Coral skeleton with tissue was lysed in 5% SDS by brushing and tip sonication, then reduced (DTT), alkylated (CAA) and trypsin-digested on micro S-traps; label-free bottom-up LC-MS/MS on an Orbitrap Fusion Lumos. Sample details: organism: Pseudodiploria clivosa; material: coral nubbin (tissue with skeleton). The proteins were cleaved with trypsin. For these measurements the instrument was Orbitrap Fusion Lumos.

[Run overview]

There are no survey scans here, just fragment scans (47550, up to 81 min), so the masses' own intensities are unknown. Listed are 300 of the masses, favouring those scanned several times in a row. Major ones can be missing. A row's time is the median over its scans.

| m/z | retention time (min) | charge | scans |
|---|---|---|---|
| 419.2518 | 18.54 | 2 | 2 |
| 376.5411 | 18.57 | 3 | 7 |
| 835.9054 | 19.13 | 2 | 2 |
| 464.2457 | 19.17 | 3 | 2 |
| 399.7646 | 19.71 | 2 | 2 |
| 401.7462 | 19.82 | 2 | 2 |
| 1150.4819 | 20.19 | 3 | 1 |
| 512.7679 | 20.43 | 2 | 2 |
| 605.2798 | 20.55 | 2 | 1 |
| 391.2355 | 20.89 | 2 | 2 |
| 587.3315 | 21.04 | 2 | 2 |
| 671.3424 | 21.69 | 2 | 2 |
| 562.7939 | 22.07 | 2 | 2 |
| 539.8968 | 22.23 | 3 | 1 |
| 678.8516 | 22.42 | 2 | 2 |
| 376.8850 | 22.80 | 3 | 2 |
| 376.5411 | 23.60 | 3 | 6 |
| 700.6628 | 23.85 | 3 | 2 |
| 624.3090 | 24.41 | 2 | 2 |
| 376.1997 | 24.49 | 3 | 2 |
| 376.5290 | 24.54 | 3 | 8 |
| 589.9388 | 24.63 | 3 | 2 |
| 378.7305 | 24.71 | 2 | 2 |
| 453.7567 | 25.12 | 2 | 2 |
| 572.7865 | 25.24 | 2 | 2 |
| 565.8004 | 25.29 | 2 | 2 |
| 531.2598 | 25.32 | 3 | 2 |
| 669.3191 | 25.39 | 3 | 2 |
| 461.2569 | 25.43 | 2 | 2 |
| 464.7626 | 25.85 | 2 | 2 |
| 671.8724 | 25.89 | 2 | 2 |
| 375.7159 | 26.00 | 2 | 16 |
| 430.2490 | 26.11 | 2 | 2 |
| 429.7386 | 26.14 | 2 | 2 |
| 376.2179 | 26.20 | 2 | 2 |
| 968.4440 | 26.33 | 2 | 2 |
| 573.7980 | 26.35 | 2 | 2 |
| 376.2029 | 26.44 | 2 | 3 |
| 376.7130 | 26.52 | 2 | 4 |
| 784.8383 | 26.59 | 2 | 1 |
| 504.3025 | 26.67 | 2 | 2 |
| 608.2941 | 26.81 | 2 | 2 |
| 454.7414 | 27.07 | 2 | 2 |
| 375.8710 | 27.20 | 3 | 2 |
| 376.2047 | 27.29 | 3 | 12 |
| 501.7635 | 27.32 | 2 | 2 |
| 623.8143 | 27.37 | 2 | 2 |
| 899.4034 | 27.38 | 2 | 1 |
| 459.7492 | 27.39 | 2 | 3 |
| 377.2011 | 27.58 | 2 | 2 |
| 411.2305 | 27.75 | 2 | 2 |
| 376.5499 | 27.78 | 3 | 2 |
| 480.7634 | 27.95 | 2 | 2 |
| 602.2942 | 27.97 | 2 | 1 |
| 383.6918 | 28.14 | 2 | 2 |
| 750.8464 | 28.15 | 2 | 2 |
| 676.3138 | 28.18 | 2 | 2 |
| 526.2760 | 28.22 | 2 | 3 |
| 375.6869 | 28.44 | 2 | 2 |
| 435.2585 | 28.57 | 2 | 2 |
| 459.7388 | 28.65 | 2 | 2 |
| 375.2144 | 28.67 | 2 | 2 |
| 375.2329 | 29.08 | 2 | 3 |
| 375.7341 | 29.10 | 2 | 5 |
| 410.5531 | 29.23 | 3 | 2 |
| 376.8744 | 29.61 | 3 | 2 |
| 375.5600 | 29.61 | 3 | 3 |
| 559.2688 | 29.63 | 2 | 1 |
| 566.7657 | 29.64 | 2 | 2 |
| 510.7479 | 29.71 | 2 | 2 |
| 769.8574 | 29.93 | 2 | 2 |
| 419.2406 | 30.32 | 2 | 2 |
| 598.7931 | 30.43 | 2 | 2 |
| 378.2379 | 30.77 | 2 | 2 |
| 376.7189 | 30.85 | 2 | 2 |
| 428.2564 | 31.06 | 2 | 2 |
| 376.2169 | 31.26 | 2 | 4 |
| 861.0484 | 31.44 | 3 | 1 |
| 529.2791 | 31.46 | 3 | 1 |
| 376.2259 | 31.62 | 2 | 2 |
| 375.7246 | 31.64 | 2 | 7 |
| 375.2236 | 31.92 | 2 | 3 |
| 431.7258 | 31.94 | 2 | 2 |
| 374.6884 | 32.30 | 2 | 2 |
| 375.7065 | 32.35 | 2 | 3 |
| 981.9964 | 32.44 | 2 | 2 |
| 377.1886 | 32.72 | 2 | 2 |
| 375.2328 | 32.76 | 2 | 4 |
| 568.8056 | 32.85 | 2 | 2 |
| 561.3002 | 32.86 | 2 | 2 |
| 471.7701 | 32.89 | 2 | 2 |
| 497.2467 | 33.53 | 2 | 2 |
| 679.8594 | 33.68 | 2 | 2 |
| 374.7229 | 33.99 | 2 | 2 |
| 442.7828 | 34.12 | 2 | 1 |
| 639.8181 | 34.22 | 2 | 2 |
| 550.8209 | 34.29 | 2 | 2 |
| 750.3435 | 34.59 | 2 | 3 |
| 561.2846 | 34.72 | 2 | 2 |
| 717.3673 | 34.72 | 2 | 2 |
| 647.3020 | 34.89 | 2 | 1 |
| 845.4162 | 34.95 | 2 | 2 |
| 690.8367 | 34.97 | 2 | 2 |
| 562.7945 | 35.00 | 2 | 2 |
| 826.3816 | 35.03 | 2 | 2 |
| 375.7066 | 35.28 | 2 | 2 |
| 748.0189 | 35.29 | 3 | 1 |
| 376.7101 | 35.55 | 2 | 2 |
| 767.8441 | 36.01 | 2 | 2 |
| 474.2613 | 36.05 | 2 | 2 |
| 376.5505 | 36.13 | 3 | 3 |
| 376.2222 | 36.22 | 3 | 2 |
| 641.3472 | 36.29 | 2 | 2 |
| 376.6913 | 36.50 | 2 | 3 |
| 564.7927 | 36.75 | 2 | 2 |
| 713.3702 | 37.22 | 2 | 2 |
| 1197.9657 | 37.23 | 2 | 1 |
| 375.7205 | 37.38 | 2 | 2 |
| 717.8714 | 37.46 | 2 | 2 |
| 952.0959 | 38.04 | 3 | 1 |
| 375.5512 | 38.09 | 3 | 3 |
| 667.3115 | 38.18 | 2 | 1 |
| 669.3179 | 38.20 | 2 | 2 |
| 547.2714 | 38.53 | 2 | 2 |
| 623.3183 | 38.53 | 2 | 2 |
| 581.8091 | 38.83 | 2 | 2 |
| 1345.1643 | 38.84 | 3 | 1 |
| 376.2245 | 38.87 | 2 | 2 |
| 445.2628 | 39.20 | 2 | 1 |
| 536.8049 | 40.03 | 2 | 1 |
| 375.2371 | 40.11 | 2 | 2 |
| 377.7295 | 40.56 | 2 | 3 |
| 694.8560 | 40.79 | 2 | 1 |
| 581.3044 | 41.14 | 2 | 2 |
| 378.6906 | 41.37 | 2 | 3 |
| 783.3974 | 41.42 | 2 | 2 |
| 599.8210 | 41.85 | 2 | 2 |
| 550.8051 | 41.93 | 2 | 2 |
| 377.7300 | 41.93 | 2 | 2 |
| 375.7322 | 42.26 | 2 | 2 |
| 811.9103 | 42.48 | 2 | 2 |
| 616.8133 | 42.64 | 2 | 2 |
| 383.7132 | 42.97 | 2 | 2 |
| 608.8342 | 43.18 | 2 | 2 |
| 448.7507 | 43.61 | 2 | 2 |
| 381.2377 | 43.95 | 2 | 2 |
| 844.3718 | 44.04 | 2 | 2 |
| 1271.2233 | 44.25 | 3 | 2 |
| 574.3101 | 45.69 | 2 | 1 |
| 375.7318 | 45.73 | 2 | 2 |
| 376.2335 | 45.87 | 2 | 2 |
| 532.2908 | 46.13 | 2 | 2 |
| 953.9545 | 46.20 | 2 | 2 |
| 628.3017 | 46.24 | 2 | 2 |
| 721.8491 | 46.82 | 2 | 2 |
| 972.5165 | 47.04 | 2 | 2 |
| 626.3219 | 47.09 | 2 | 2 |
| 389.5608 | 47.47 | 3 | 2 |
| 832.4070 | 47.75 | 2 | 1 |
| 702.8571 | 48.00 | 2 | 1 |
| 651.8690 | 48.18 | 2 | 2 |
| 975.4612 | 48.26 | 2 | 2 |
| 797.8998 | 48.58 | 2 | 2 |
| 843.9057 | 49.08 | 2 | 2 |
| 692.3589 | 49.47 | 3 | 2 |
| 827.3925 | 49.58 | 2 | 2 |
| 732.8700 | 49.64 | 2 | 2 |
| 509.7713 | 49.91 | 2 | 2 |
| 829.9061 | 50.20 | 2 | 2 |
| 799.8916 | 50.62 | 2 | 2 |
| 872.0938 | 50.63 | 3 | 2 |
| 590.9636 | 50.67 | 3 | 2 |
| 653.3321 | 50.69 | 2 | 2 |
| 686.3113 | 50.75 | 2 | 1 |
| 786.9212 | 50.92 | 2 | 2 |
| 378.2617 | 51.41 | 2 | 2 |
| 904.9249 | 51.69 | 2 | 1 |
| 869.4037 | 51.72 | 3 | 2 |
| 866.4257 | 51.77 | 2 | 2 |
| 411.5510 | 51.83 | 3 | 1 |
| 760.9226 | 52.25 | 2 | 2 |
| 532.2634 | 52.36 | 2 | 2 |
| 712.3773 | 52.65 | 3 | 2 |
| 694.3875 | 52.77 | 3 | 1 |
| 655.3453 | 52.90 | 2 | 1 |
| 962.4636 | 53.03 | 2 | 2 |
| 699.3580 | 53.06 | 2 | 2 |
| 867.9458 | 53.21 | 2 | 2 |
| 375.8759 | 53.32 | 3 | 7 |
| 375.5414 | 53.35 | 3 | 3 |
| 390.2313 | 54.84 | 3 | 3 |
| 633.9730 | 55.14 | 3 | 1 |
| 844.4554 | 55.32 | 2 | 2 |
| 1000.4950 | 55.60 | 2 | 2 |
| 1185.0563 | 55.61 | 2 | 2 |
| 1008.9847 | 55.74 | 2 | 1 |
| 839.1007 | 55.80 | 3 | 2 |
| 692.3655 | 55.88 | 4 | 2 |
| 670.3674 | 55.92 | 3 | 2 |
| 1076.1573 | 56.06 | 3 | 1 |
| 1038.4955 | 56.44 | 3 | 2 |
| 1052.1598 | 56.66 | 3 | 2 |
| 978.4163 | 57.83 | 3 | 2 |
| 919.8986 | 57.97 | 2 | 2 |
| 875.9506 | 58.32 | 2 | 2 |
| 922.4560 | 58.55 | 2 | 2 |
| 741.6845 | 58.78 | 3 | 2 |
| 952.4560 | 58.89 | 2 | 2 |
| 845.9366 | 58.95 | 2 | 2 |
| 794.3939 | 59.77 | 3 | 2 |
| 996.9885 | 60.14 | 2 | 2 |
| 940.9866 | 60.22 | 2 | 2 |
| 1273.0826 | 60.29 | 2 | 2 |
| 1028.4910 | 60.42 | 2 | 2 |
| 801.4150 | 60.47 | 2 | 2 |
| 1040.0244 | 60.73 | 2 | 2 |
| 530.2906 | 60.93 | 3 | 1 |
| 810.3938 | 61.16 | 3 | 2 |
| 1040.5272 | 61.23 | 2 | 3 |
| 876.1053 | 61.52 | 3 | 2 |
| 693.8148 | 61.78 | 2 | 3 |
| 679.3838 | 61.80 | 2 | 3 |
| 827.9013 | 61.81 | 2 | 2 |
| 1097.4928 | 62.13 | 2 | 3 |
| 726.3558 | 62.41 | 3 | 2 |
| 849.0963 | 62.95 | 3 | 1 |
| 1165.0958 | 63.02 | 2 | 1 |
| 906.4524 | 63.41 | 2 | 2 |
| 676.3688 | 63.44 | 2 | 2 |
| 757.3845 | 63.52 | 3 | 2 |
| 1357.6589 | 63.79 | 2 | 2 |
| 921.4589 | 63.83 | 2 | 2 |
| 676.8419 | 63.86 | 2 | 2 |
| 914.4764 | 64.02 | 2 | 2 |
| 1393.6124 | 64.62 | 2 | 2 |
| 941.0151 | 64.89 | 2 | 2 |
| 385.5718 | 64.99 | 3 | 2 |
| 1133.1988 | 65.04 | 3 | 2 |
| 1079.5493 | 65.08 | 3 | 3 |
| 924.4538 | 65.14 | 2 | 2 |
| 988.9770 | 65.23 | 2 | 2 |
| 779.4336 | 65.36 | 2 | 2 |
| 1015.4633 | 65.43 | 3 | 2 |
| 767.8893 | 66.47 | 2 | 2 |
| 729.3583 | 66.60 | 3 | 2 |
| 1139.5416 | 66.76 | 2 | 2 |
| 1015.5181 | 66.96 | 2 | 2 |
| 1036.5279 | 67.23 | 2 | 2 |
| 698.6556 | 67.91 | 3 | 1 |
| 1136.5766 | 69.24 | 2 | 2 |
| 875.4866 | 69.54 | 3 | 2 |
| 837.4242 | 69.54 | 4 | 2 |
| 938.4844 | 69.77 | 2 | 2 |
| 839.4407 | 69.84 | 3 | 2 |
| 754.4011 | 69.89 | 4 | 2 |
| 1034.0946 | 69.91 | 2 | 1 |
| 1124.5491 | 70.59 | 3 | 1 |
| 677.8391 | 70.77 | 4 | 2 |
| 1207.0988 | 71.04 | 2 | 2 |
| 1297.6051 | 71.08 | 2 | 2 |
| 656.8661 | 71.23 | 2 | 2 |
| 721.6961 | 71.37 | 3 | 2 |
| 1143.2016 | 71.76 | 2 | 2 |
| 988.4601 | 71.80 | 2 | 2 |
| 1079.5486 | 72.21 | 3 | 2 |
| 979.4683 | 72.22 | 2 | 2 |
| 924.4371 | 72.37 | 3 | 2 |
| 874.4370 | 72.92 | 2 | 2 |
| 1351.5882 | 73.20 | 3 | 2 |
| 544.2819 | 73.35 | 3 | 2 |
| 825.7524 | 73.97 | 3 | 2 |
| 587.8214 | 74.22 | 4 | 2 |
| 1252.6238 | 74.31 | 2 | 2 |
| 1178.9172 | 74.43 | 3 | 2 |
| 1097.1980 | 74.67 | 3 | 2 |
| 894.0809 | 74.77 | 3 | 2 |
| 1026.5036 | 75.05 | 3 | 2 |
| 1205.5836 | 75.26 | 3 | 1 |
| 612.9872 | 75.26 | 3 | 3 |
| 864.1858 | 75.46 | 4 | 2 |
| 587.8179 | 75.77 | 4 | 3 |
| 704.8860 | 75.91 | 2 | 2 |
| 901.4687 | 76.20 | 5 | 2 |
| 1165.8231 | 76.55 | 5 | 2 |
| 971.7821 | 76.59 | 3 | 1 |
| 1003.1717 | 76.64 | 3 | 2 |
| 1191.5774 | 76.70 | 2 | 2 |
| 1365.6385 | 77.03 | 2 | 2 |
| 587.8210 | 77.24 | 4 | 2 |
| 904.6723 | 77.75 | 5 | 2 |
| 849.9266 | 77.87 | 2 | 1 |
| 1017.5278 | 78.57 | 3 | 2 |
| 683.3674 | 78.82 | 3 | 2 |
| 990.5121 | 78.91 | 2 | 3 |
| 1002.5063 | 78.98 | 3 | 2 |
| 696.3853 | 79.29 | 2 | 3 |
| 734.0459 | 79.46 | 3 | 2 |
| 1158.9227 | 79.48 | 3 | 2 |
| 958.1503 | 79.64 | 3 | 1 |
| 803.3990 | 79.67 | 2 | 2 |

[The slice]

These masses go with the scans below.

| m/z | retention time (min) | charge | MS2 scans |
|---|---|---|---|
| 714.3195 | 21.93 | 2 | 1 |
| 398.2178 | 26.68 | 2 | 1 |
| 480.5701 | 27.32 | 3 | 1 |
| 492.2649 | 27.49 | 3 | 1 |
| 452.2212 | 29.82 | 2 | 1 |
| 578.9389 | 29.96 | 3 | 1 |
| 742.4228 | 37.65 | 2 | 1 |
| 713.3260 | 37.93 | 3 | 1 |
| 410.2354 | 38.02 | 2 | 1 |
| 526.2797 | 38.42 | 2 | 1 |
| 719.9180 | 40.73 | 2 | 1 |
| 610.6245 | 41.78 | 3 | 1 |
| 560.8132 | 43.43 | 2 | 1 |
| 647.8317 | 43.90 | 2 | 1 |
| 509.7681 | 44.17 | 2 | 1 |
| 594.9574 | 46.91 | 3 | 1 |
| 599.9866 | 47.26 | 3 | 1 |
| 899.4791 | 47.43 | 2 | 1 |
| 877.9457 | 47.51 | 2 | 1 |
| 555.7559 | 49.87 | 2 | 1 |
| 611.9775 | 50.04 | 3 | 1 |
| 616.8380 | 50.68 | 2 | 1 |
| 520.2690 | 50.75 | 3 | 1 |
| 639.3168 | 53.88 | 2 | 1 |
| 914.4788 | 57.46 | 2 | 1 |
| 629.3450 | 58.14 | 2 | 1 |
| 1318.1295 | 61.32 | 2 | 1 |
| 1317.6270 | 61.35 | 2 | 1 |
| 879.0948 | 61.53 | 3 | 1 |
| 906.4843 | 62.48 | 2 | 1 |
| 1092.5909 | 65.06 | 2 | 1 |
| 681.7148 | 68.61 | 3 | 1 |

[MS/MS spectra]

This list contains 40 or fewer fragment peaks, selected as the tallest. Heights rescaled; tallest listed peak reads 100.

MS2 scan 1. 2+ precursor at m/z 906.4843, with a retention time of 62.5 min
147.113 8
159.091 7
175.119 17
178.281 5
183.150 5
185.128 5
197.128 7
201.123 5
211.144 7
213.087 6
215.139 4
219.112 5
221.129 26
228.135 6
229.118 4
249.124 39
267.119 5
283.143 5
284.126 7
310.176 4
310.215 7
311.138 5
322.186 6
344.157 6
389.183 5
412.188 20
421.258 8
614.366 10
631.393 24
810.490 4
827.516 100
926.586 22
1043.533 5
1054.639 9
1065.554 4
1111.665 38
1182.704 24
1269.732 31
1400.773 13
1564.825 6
First choice: TFYMSAGQVPVPIVFR
Reliability: 99%
Other candidates: none
Ions assigned:
175.12,y1
183.15,int. PI-28
197.13,int. VP
211.14,int. PI
221.13,a2
228.14,int. QV
249.12,b2
283.14,int. FY-28
310.22,int. VPI
311.14,int. FY
322.19,y2
344.16,int. SAGQ
412.19,b3
421.26,y3
614.37,y5-17
631.39,y5
810.49,y7-17
827.52,y7
926.59,y8
1054.64,y9
1111.67,y10
1182.70,y11
1269.73,y12
1400.77,y13

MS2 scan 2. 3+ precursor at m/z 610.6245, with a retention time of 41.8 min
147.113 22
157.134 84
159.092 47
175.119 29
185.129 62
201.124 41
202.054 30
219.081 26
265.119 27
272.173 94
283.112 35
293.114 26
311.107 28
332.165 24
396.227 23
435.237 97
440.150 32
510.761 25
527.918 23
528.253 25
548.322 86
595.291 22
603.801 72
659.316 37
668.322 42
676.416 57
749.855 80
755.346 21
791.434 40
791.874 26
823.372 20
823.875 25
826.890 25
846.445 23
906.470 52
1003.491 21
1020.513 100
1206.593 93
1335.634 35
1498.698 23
First choice: LAM(+15.99)YEWNDDKLYPR
Reliability: 99%
Other candidates: none
Ions assigned:
157.13,a2
159.09,immonium W
175.12,y1
185.13,b2
219.08,int. AM(+15.99)
265.12,int. YE-28
272.17,y2
283.11,int. M(+15.99)Y-28
293.11,int. YE
311.11,int. M(+15.99)Y
332.17,b3
396.23,y6^2+
435.24,y3
440.15,int. M(+15.99)YE
510.76,y8^2+
548.32,y4
595.29,y9-17^2+
603.80,y9^2+
659.32,y10-18^2+
668.32,y10^2+
676.42,y5
749.86,y11^2+
823.37,y12^2+
823.88,y12^2+ M+1
906.47,y7
1003.49,y8-17
1020.51,y8
1206.59,y9
1335.63,y10
1498.70,y11

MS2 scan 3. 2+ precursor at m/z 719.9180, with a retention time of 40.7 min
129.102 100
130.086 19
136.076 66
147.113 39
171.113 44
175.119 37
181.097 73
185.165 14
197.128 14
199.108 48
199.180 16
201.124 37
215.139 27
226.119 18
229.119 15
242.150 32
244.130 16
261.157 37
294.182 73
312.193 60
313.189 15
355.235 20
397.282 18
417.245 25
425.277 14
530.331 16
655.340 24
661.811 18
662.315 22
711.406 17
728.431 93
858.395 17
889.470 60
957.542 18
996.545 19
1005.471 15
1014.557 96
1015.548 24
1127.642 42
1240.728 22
First choice: PTLIGTQPTLGVNK
Reliability: 99%
Other candidates: none
Ions assigned:
129.10,y1-18
130.09,y1-17
147.11,y1
171.11,a2
181.10,b2-18
197.13,int. TL-18
199.11,b2
215.14,int. TL
226.12,int. QP
244.13,y2-17
261.16,y2
294.18,b3-18
312.19,b3
397.28,a4
417.25,y4
425.28,b4
530.33,y5
711.41,b7
728.43,y7
957.54,y9
996.55,y10-18
1014.56,y10
1127.64,y11
1240.73,y12

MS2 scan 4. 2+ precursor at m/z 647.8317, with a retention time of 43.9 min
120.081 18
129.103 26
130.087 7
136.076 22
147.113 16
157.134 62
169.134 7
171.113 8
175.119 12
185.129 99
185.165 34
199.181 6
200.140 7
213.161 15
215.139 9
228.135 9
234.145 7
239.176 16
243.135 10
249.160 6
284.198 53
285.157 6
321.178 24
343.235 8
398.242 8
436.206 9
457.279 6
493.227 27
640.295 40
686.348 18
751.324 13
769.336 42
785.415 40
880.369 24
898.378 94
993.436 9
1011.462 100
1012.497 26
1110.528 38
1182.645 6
First choice: no confident match

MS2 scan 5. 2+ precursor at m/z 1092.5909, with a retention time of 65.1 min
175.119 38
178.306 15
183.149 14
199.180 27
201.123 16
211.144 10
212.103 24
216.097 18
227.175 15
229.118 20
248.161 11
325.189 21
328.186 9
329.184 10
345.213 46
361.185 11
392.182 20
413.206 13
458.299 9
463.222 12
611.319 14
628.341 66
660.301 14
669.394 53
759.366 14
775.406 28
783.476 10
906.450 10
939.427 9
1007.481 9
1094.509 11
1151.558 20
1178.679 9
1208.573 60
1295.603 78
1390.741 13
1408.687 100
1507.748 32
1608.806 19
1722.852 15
First choice: none found
Some peaks fit a peptide that may have been co-isolated: DLYANTVLSGGSTMFPGIADR (2+), giving y1 175.12, b2 229.12, y3 361.19, b3 392.18, b4 463.22, y6 628.34, y7 775.41, y8 906.45, y11 1151.56, y12 1208.57, y13 1295.60, y14 1408.69, y15 1507.75, y16 1608.81, y17 1722.85

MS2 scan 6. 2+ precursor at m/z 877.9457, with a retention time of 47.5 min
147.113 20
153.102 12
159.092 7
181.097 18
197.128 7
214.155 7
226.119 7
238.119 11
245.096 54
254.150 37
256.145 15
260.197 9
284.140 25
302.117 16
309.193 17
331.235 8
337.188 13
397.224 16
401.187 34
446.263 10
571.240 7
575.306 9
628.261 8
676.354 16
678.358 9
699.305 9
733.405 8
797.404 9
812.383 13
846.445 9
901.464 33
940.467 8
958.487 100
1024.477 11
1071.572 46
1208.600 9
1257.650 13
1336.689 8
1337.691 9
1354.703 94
First choice: VGPM(+15.99)PWLGPQTEDAIK
Reliability: 99%
Other candidates: none
Ions assigned:
147.11,y1
159.09,immonium W
226.12,int. PQ
245.10,int. PM(+15.99)
254.15,b3
256.15,int. PW-28
260.20,y2
284.14,int. PW
302.12,int. GPM(+15.99)
331.24,y3
337.19,b4-64
397.22,int. PWL
401.19,b4
446.26,y4
571.24,int. PQTED
575.31,y5
676.35,y6
733.41,b7-64
797.40,b7
901.46,y8
958.49,y9
1071.57,y10
1257.65,y11
1336.69,y12-18
1337.69,y12-18 M+1
1354.70,y12

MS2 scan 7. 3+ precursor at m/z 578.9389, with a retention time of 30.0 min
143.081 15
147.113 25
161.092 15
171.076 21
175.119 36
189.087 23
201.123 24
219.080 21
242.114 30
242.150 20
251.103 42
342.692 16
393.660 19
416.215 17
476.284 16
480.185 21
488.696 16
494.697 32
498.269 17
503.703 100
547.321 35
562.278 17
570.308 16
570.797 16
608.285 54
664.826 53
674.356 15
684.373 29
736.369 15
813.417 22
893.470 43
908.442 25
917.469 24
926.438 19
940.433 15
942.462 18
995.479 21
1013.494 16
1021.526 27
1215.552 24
First choice: STAM(+15.99)LSN(+0.98)AEEHATLSR
Reliability: 95%
Other candidates: none
Ions assigned:
161.09,a2
171.08,b2-18
175.12,y1
189.09,b2
201.12,int. LS
219.08,int. AM(+15.99)
242.11,b3-18
342.69,y6^2+
476.28,y4
547.32,y5
608.29,y11^2+
664.83,y12^2+
684.37,y6
813.42,y7
942.46,y8
995.48,y9-18
1013.49,y9
1215.55,y11

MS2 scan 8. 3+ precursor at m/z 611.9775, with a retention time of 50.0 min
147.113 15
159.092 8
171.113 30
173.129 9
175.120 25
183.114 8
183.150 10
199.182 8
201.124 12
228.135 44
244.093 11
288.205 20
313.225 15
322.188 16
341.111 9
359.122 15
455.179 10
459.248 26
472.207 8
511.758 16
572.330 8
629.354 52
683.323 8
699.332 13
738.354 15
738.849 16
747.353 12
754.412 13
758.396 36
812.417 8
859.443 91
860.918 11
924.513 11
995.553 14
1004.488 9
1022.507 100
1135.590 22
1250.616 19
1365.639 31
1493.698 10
First choice: IGGIQDN(+0.98)IYTEGLHFR
Reliability: 98%
Other candidates: none
Ions assigned:
171.11,b2
175.12,y1
228.14,b3
244.09,int. QD
322.19,y2
359.12,int. QDN(+0.98)
459.25,y3
472.21,int. IQDN(+0.98)
511.76,y8^2+
572.33,y4
629.35,y5
683.32,y11^2+
699.33,b7
738.35,y12-18^2+
738.85,y12-17^2+
747.35,y12^2+
758.40,y6
812.42,b8
859.44,y7
860.92,y15^2+
1004.49,y8-18
1022.51,y8
1135.59,y9
1250.62,y10
1365.64,y11
1493.70,y12

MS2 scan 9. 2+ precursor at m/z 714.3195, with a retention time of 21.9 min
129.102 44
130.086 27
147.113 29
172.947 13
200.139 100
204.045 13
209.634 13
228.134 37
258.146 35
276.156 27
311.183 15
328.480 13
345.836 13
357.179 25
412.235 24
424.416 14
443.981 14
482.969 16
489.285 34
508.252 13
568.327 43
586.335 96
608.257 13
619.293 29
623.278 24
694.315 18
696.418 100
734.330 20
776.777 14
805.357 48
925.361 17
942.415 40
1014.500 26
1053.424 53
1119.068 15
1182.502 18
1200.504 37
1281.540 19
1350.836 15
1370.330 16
First choice: NIEEHAN(+0.98)EDVEK
Reliability: 99%
Other candidates: none
Ions assigned:
129.10,y1-18
130.09,y1-17
147.11,y1
200.14,a2
228.13,b2
258.15,y2-18
276.16,y2
357.18,b3
619.29,y5
623.28,b5
694.32,b6
734.33,y6
805.36,y7
942.42,y8
1053.42,b9
1182.50,y10-18
1200.50,y10
1281.54,b11

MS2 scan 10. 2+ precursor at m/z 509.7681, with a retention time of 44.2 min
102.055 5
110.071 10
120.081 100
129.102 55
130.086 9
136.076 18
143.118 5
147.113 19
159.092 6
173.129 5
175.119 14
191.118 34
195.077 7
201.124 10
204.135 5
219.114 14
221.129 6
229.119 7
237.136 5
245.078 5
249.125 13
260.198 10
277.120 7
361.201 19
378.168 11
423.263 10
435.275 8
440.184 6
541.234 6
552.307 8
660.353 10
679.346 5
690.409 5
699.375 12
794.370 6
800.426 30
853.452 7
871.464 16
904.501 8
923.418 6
First choice: FATFEYLK
Reliability: 99%
Other candidates: none
Ions assigned:
102.06,immonium E
120.08,immonium F
129.10,y1-18
130.09,y1-17
136.08,immonium Y
147.11,y1
191.12,a2
219.11,b2
221.13,int. TF-28
249.13,int. TF
260.20,y2
277.12,int. FE
378.17,int. TFE
423.26,y3
440.18,int. FEY
541.23,int. TFEY
552.31,y4
699.38,y5
800.43,y6
853.45,y7-18
871.46,y7

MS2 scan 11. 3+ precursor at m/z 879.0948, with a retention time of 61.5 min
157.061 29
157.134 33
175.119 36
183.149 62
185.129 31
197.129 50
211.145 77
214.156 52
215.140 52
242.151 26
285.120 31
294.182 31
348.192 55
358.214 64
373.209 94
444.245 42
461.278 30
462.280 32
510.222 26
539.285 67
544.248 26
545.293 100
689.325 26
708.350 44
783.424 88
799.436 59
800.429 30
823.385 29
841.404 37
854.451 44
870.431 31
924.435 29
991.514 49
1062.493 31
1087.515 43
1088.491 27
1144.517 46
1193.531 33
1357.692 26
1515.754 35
First choice: QMGNIVSQYDGLIAGYTDYPATEK picked at isotope +1
Reliability: 90%
Other candidates: none
Ions assigned:
544.25,b5
545.29,y5
708.35,y6
823.39,y7
924.44,y8
1087.52,y9
1144.52,y10
1193.53,b11

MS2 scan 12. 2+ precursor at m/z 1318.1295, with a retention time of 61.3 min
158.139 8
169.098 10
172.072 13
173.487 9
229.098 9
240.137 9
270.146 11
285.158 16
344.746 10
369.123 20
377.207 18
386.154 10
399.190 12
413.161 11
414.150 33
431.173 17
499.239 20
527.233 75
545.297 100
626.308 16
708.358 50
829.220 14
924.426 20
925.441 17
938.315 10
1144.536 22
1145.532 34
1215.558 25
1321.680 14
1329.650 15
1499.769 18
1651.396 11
First choice: QMGNIVSQYDGLIAGYTDYPATEK picked at isotope +1
Reliability: 90%
Other candidates: none
Ions assigned:
169.10,int. PA
172.07,int. GN
270.15,int. PAT
285.16,int. GNI
377.21,y3
399.19,int. PATE
413.16,b4-18
414.15,b4-17
431.17,b4
527.23,b5-17
545.30,y5
626.31,b6-17
708.36,y6
924.43,y8
1144.54,y10
1145.53,y10 M+1
1215.56,y11

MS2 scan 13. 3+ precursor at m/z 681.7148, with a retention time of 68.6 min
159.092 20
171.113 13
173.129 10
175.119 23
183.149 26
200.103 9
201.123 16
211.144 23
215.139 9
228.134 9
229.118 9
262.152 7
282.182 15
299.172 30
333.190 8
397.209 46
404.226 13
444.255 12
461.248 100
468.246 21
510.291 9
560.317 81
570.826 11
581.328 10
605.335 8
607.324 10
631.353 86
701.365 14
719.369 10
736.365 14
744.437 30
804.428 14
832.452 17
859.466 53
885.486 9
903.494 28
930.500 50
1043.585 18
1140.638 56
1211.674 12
First choice: VAQVSSFLAPLADLAVGAASR
Reliability: 99%
Other candidates: none
Ions assigned:
171.11,b2
175.12,y1
183.15,int. PL-28
200.10,int. AQ
201.12,int. DL-28
211.14,int. PL
228.13,int. QV
229.12,int. DL
262.15,y2
282.18,int. LAP
299.17,b3
333.19,y3
397.21,int. PLAD
404.23,y4
461.25,y5
468.25,b5-17
510.29,int. PLADL
560.32,y6
570.83,y12^2+
581.33,int. PLADLA
631.35,y7
701.37,b7-18
719.37,b7
744.44,y8
832.45,b8
859.47,y9
885.49,b9-18
903.49,b9
930.50,y10
1043.59,y11
1140.64,y12
1211.67,y13

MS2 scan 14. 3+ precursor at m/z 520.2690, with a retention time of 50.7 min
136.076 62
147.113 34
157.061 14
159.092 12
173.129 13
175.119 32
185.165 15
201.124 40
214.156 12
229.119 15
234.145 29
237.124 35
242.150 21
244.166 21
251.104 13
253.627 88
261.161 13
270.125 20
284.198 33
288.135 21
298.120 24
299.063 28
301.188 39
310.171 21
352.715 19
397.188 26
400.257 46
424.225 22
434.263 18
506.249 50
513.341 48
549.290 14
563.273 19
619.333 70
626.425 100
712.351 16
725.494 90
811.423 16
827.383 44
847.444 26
First choice: HRPDLIDYN(+0.98)SLSK
Reliability: 99%
Other candidates: none
Ions assigned:
136.08,immonium Y
147.11,y1
173.13,int. SL-28
201.12,int. SL
229.12,int. DL
234.15,y2
253.63,b4^2+
310.17,b5^2+
424.23,b7^2+
434.26,y4
506.25,b4
549.29,y5
563.27,b9^2+
619.33,b5
712.35,y6
827.38,y7
847.44,b7

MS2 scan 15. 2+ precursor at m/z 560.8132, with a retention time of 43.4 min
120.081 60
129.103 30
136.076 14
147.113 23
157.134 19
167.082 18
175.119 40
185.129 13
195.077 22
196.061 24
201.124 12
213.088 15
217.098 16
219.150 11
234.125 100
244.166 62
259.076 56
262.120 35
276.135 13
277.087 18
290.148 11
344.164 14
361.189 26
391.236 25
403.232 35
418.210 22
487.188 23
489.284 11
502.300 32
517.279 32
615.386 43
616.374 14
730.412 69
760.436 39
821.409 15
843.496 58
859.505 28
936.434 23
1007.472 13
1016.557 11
First choice: NFVFQAAVPK
Reliability: 90%
Other candidates: none
Ions assigned:
120.08,immonium F
129.10,y1-18
147.11,y1
234.13,a2
244.17,y2
262.12,b2
344.16,b3-17
361.19,b3
418.21,int. FQAA
760.44,y7
859.51,y8

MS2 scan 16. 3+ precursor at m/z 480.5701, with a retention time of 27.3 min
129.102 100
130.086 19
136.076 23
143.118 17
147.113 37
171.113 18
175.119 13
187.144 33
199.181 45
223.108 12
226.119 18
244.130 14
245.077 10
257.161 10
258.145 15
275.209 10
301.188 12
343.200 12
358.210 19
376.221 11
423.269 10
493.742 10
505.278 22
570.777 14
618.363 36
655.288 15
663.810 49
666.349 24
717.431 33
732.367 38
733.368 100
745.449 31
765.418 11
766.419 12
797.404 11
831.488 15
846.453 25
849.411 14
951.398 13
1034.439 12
First choice: LGEGPHWDTATQK
Reliability: 99%
Other candidates: none
Ions assigned:
129.10,y1-18
130.09,y1-17
143.12,a2
147.11,y1
171.11,b2
257.16,y2-18
258.15,y2-17
358.21,y3-18
376.22,y3
493.74,y8^2+
570.78,y10^2+
655.29,y12-17^2+
663.81,y12^2+
849.41,y7

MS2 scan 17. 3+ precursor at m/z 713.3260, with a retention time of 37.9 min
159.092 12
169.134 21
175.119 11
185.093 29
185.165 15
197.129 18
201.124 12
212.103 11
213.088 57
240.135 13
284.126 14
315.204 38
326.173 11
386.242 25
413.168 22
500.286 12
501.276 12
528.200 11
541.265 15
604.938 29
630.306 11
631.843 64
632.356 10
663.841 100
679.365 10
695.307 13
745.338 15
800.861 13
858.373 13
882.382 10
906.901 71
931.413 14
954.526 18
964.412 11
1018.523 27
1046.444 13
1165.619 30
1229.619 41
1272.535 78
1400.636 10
First choice: no peptide assigned

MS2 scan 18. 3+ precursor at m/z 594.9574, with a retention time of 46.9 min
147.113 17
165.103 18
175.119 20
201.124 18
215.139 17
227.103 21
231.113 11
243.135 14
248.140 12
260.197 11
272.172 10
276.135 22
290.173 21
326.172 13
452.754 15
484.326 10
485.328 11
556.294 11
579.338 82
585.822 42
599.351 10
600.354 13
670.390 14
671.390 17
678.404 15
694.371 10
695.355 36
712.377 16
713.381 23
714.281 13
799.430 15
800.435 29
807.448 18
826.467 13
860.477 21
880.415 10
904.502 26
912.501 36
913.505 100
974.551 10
First choice: QMN(+0.98)LEDFPEVPAHVR
Reliability: 65%
Other candidates: Q(+0.98)MNLEDFPEVPAHVR (10%); QMNLEDFPEVPAHVR picked at isotope +1 (5%); something else (20%)
Either deamidation, or the instrument picked a heavier isotope.
Ions assigned (first sequence):
175.12,y1
290.17,y5^2+
326.17,int. PEV
452.75,y8^2+
579.34,y5
678.40,y6
714.28,b6-18
807.45,y7
904.50,y8

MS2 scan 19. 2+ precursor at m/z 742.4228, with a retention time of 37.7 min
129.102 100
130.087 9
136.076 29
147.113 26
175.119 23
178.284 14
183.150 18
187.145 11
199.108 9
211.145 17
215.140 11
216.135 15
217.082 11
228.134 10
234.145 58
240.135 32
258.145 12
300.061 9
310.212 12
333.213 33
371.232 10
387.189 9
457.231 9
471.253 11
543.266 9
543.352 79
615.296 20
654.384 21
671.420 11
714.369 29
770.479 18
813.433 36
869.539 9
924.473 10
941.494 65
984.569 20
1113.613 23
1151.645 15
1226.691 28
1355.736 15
First choice: KELEDVVQPIVSK
Reliability: 99%
Other candidates: none
Ions assigned:
129.10,y1-18
130.09,y1-17
147.11,y1
183.15,int. PI-28
211.15,int. PI
216.14,y2-18
228.13,int. VQ
234.15,y2
240.14,b2-18
258.15,b2
310.21,int. PIV
333.21,y3
371.23,b3
457.23,int. LEDV
471.25,b8^2+
543.35,y5
615.30,b5
654.38,y6-17
671.42,y6
714.37,b6
770.48,y7
813.43,b7
869.54,y8
924.47,b8-17
941.49,b8
984.57,y9
1113.61,y10
1151.65,b10
1226.69,y11
1355.74,y12

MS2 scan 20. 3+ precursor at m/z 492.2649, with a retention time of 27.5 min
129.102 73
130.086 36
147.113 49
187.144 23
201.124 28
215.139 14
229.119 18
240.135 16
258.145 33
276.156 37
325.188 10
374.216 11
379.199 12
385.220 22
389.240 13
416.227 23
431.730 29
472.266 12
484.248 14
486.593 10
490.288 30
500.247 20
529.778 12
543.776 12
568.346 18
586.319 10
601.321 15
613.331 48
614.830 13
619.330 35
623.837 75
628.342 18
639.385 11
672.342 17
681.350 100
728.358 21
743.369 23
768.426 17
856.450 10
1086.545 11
First choice: unidentified

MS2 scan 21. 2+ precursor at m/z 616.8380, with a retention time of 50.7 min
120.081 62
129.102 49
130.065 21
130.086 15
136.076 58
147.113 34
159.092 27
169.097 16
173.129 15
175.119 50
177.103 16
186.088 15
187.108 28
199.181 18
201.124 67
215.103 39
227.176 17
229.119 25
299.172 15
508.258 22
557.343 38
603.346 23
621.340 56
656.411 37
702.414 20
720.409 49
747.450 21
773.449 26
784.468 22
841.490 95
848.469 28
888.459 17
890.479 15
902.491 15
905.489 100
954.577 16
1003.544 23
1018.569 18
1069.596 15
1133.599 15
First choice: VN(+0.98)IGQVIM(+15.99)SVR
Reliability: 99%
Other candidates: none
Ions assigned:
175.12,y1
187.11,a2
215.10,b2
299.17,int. IGQ
508.26,y4
557.34,y5-64
621.34,y5
656.41,y6-64
720.41,y6
784.47,y7-64
841.49,y8-64
848.47,y7
888.46,y8-17
905.49,y8
954.58,y9-64
1018.57,y9
1069.60,y10-64
1133.60,y10

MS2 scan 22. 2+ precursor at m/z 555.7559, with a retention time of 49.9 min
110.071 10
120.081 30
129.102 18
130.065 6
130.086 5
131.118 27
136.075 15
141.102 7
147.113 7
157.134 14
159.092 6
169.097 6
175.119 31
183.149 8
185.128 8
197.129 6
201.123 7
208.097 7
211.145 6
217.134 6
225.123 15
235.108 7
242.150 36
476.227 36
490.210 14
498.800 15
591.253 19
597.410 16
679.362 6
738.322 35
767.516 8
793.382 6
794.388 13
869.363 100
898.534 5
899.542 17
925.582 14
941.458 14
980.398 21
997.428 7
First choice: LQMFDWDR
Reliability: 99%
Other candidates: none
Ions assigned:
120.08,immonium F
159.09,immonium W
175.12,y1
225.12,b2-17
242.15,b2
476.23,y3
490.21,y7-18^2+
591.25,y4
738.32,y5
869.36,y6
980.40,y7-17
997.43,y7

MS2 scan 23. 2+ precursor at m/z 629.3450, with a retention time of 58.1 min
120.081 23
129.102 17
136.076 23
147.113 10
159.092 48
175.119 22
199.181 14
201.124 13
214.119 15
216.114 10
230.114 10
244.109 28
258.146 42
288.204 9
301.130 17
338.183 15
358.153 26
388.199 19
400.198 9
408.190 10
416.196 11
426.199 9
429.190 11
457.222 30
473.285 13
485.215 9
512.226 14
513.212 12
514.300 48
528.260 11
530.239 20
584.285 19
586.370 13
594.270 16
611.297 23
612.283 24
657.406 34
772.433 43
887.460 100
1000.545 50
First choice: SGLIDDALNLAR
Reliability: 99%
Other candidates: none
Ions assigned:
175.12,y1
258.15,b3
473.29,y4
586.37,y5
657.41,y6
772.43,y7
887.46,y8
1000.55,y9

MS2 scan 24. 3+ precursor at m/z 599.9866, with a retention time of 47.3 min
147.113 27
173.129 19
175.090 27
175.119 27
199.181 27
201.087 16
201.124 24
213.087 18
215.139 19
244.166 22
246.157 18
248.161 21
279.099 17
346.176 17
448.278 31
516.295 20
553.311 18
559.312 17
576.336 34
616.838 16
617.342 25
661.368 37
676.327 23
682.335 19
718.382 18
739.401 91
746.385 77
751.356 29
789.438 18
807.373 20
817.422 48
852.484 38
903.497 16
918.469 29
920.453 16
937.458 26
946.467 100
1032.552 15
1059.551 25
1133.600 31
First choice: RPYVTEAELYQSLTK
Reliability: 99%
Other candidates: none
Ions assigned:
147.11,y1
173.13,int. VT-28
201.09,int. EA
201.12,int. VT
215.14,int. LT
248.16,y2
448.28,y4
516.30,b4
559.31,y5-17
576.34,y5
617.34,b5
739.40,y6
746.39,b6
817.42,b7
852.48,y7
918.47,a8
946.47,b8
1059.55,b9

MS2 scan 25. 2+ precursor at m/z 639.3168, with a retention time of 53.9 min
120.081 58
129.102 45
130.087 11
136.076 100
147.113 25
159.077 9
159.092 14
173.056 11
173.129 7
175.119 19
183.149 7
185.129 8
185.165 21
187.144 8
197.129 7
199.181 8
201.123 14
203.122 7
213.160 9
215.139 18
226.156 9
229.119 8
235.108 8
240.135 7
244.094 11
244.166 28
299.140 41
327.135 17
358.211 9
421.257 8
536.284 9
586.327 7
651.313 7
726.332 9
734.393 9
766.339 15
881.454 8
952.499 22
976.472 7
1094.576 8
First choice: YYAFFDLNPK
Reliability: 99%
Other candidates: none
Ions assigned:
120.08,immonium F
129.10,y1-18
130.09,y1-17
136.08,immonium Y
147.11,y1
201.12,int. DL-28
226.16,y2-18
229.12,int. DL
235.11,int. YA
244.17,y2
299.14,a2
327.14,b2
358.21,y3
586.33,y5

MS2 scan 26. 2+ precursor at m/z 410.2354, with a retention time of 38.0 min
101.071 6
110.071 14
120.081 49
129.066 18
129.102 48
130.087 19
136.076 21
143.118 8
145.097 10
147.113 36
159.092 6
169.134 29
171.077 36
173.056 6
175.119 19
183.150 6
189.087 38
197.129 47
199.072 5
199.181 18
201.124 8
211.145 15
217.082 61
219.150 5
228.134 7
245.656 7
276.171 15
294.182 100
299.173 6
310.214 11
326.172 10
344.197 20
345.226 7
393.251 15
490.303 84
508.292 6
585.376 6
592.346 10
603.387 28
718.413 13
First choice: TN(+0.98)LPVFK
Reliability: 99%
Other candidates: none
Ions assigned:
120.08,immonium F
129.10,y1-18
130.09,y1-17
147.11,y1
169.13,int. PV-28
183.15,int. LP-28
189.09,a2
197.13,int. PV
199.07,b2-18
211.15,int. LP
217.08,b2
245.66,y4^2+
276.17,y2-18
294.18,y2
310.21,int. LPV
326.17,int. N(+0.98)LP
344.20,int. PVF
393.25,y3
490.30,y4
603.39,y5
718.41,y6

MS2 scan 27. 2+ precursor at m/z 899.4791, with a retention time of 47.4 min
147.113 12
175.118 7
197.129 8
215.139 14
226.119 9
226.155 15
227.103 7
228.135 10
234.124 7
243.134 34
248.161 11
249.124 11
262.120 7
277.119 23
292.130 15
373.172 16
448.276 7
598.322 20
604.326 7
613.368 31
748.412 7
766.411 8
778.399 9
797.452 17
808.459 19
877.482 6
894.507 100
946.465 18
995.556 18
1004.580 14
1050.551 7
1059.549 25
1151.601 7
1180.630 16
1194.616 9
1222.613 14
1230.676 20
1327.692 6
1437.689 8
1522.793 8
Same neutral mass as scan 24, in a different charge state and at about the same time. Recurring here: scan 24's b8, b9, y1, y2 and y4.
First choice: RPYVTEAELYQSLTK
Reliability: 99%
Other candidates: none
Ions assigned:
147.11,y1
248.16,y2
448.28,y4
946.47,b8
1059.55,b9
1194.62,a10
1222.61,b10

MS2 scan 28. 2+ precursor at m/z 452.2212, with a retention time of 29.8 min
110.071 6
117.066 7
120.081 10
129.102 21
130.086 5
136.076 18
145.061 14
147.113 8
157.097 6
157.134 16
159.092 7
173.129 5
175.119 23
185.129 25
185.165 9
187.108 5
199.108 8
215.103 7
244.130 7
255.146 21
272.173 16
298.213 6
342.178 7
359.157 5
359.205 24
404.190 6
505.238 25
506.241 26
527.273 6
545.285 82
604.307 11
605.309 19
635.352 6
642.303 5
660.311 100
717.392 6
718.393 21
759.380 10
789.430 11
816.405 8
First choice: SGVDWSPR
Reliability: 99%
Other candidates: none
Ions assigned:
117.07,a2
129.10,int. GV-28
145.06,b2
157.10,int. GV
159.09,immonium W
175.12,y1
187.11,int. VD-28
215.10,int. VD
244.13,b3
255.15,y2-17
272.17,y2
342.18,y3-17
359.16,b4
359.21,y3
527.27,y4-18
545.29,y4
642.30,y5-18
660.31,y5
759.38,y6
816.41,y7

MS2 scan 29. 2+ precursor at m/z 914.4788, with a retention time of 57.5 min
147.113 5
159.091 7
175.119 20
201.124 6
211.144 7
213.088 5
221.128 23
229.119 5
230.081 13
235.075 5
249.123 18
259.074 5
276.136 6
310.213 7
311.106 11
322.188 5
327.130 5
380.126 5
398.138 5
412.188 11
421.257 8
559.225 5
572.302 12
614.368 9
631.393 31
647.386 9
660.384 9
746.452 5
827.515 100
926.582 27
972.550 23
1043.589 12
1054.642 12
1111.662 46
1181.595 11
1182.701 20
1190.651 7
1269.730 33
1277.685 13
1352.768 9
Against scan 1, this peptide measures about 15.99 Da heavier. The peaks in common include that scan's y3, y5, y7, y8, y9, y10, y11 and y12.
First choice: TFYM(+15.99)SAGQVPVPIVFR
Reliability: 99%
Other candidates: none
Ions assigned:
175.12,y1
211.14,int. PI
221.13,a2
235.08,int. M(+15.99)S
249.12,b2
310.21,int. VPI
311.11,int. YM(+15.99)
322.19,y2
380.13,int. YM(+15.99)S-18
398.14,int. YM(+15.99)S
412.19,b3
421.26,y3
559.23,b4
614.37,y5-17
631.39,y5
827.52,y7
926.58,y8
1054.64,y9
1111.66,y10
1182.70,y11
1269.73,y12
1352.77,y13-64

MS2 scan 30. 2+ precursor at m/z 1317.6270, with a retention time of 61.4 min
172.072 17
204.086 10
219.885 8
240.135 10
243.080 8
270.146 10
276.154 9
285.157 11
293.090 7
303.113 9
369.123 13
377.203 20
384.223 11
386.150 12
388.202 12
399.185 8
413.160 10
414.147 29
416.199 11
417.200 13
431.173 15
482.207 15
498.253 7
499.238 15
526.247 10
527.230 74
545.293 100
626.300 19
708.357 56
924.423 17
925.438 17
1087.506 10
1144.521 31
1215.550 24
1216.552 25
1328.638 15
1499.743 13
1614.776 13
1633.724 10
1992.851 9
First choice: QMGNIVSQYDGLIAGYTDYPATEK
Reliability: 90%
Other candidates: none
Ions assigned:
172.07,int. GN
243.08,b2-17
270.15,int. PAT
276.15,y2
285.16,int. GNI
303.11,int. MGN
377.20,y3
384.22,int. GNIV
399.19,int. PATE
413.16,b4-18
414.15,b4-17
416.20,int. MGNI
431.17,b4
526.25,b5-18
527.23,b5-17
545.29,y5
626.30,b6-17
708.36,y6
924.42,y8
1087.51,y9
1144.52,y10
1215.55,y11
1216.55,y11 M+1
1328.64,y12

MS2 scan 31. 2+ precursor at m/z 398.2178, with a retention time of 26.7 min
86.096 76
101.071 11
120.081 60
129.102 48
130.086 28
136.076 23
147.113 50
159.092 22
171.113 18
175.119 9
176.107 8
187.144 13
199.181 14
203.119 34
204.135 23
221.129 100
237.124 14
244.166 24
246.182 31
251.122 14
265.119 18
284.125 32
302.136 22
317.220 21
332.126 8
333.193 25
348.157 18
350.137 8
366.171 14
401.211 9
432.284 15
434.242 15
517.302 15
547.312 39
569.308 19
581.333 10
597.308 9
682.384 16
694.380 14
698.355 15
First choice: TFDSVVK
Reliability: 99%
Other candidates: none
Ions assigned:
120.08,immonium F
129.10,y1-18
130.09,y1-17
147.11,y1
221.13,a2
246.18,y2
284.13,int. DSV-18
302.14,int. DSV
332.13,int. FDS-18
350.14,int. FDS
432.28,y4
547.31,y5
694.38,y6

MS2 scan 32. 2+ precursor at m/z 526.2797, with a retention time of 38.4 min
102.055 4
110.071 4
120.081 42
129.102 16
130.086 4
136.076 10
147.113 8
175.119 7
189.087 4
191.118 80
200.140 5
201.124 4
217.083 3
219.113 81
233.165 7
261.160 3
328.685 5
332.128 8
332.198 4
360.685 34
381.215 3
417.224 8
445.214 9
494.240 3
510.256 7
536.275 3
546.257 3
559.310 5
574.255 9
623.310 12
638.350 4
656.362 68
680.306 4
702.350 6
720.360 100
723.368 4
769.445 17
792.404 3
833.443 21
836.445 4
First choice: AFLPSM(+15.99)IEK
Reliability: 99%
Other candidates: none
Ions assigned:
102.06,immonium E
120.08,immonium F
129.10,y1-18
130.09,y1-17
147.11,y1
191.12,a2
219.11,b2
233.17,int. FL-28
261.16,int. FL
328.69,y6-64^2+
332.13,int. PSM(+15.99)
332.20,b3
360.69,y6^2+
417.22,y7^2+
445.21,int. LPSM(+15.99)
536.28,y4
559.31,y5-64
574.26,int. PSM(+15.99)IE
623.31,y5
656.36,y6-64
702.35,y6-18
720.36,y6
769.45,y7-64
833.44,y7

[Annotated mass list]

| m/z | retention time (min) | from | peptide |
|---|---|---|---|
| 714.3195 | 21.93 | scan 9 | NIEEHAN(+0.98)EDVEK |
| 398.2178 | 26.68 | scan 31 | TFDSVVK |
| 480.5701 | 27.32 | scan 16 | LGEGPHWDTATQK |
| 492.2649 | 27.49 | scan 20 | unassigned |
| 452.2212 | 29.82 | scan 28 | SGVDWSPR |
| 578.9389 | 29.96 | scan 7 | STAM(+15.99)LSN(+0.98)AEEHATLSR |
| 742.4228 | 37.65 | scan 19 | KELEDVVQPIVSK |
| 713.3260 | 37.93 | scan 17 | unassigned |
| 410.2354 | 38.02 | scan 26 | TN(+0.98)LPVFK |
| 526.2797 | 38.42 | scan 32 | AFLPSM(+15.99)IEK |
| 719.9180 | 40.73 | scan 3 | PTLIGTQPTLGVNK |
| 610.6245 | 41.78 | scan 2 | LAM(+15.99)YEWNDDKLYPR |
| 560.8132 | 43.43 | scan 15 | NFVFQAAVPK |
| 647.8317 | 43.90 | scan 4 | unassigned |
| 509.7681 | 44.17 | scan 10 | FATFEYLK |
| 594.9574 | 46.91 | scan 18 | QMN(+0.98)LEDFPEVPAHVR (uncertain) |
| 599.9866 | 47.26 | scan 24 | RPYVTEAELYQSLTK |
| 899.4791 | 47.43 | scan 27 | RPYVTEAELYQSLTK |
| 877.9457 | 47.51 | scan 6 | VGPM(+15.99)PWLGPQTEDAIK |
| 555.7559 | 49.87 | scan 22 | LQMFDWDR |
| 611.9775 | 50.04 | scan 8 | IGGIQDN(+0.98)IYTEGLHFR |
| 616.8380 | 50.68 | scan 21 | VN(+0.98)IGQVIM(+15.99)SVR |
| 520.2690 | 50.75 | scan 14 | HRPDLIDYN(+0.98)SLSK |
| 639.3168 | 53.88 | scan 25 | YYAFFDLNPK |
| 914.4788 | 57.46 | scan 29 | TFYM(+15.99)SAGQVPVPIVFR |
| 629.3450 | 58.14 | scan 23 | SGLIDDALNLAR |
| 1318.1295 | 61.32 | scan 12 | QMGNIVSQYDGLIAGYTDYPATEK picked at isotope +1 |
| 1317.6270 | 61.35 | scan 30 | QMGNIVSQYDGLIAGYTDYPATEK |
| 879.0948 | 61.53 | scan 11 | QMGNIVSQYDGLIAGYTDYPATEK picked at isotope +1 |
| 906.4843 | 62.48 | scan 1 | TFYMSAGQVPVPIVFR |
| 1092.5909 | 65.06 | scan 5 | unassigned |
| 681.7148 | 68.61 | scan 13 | VAQVSSFLAPLADLAVGAASR |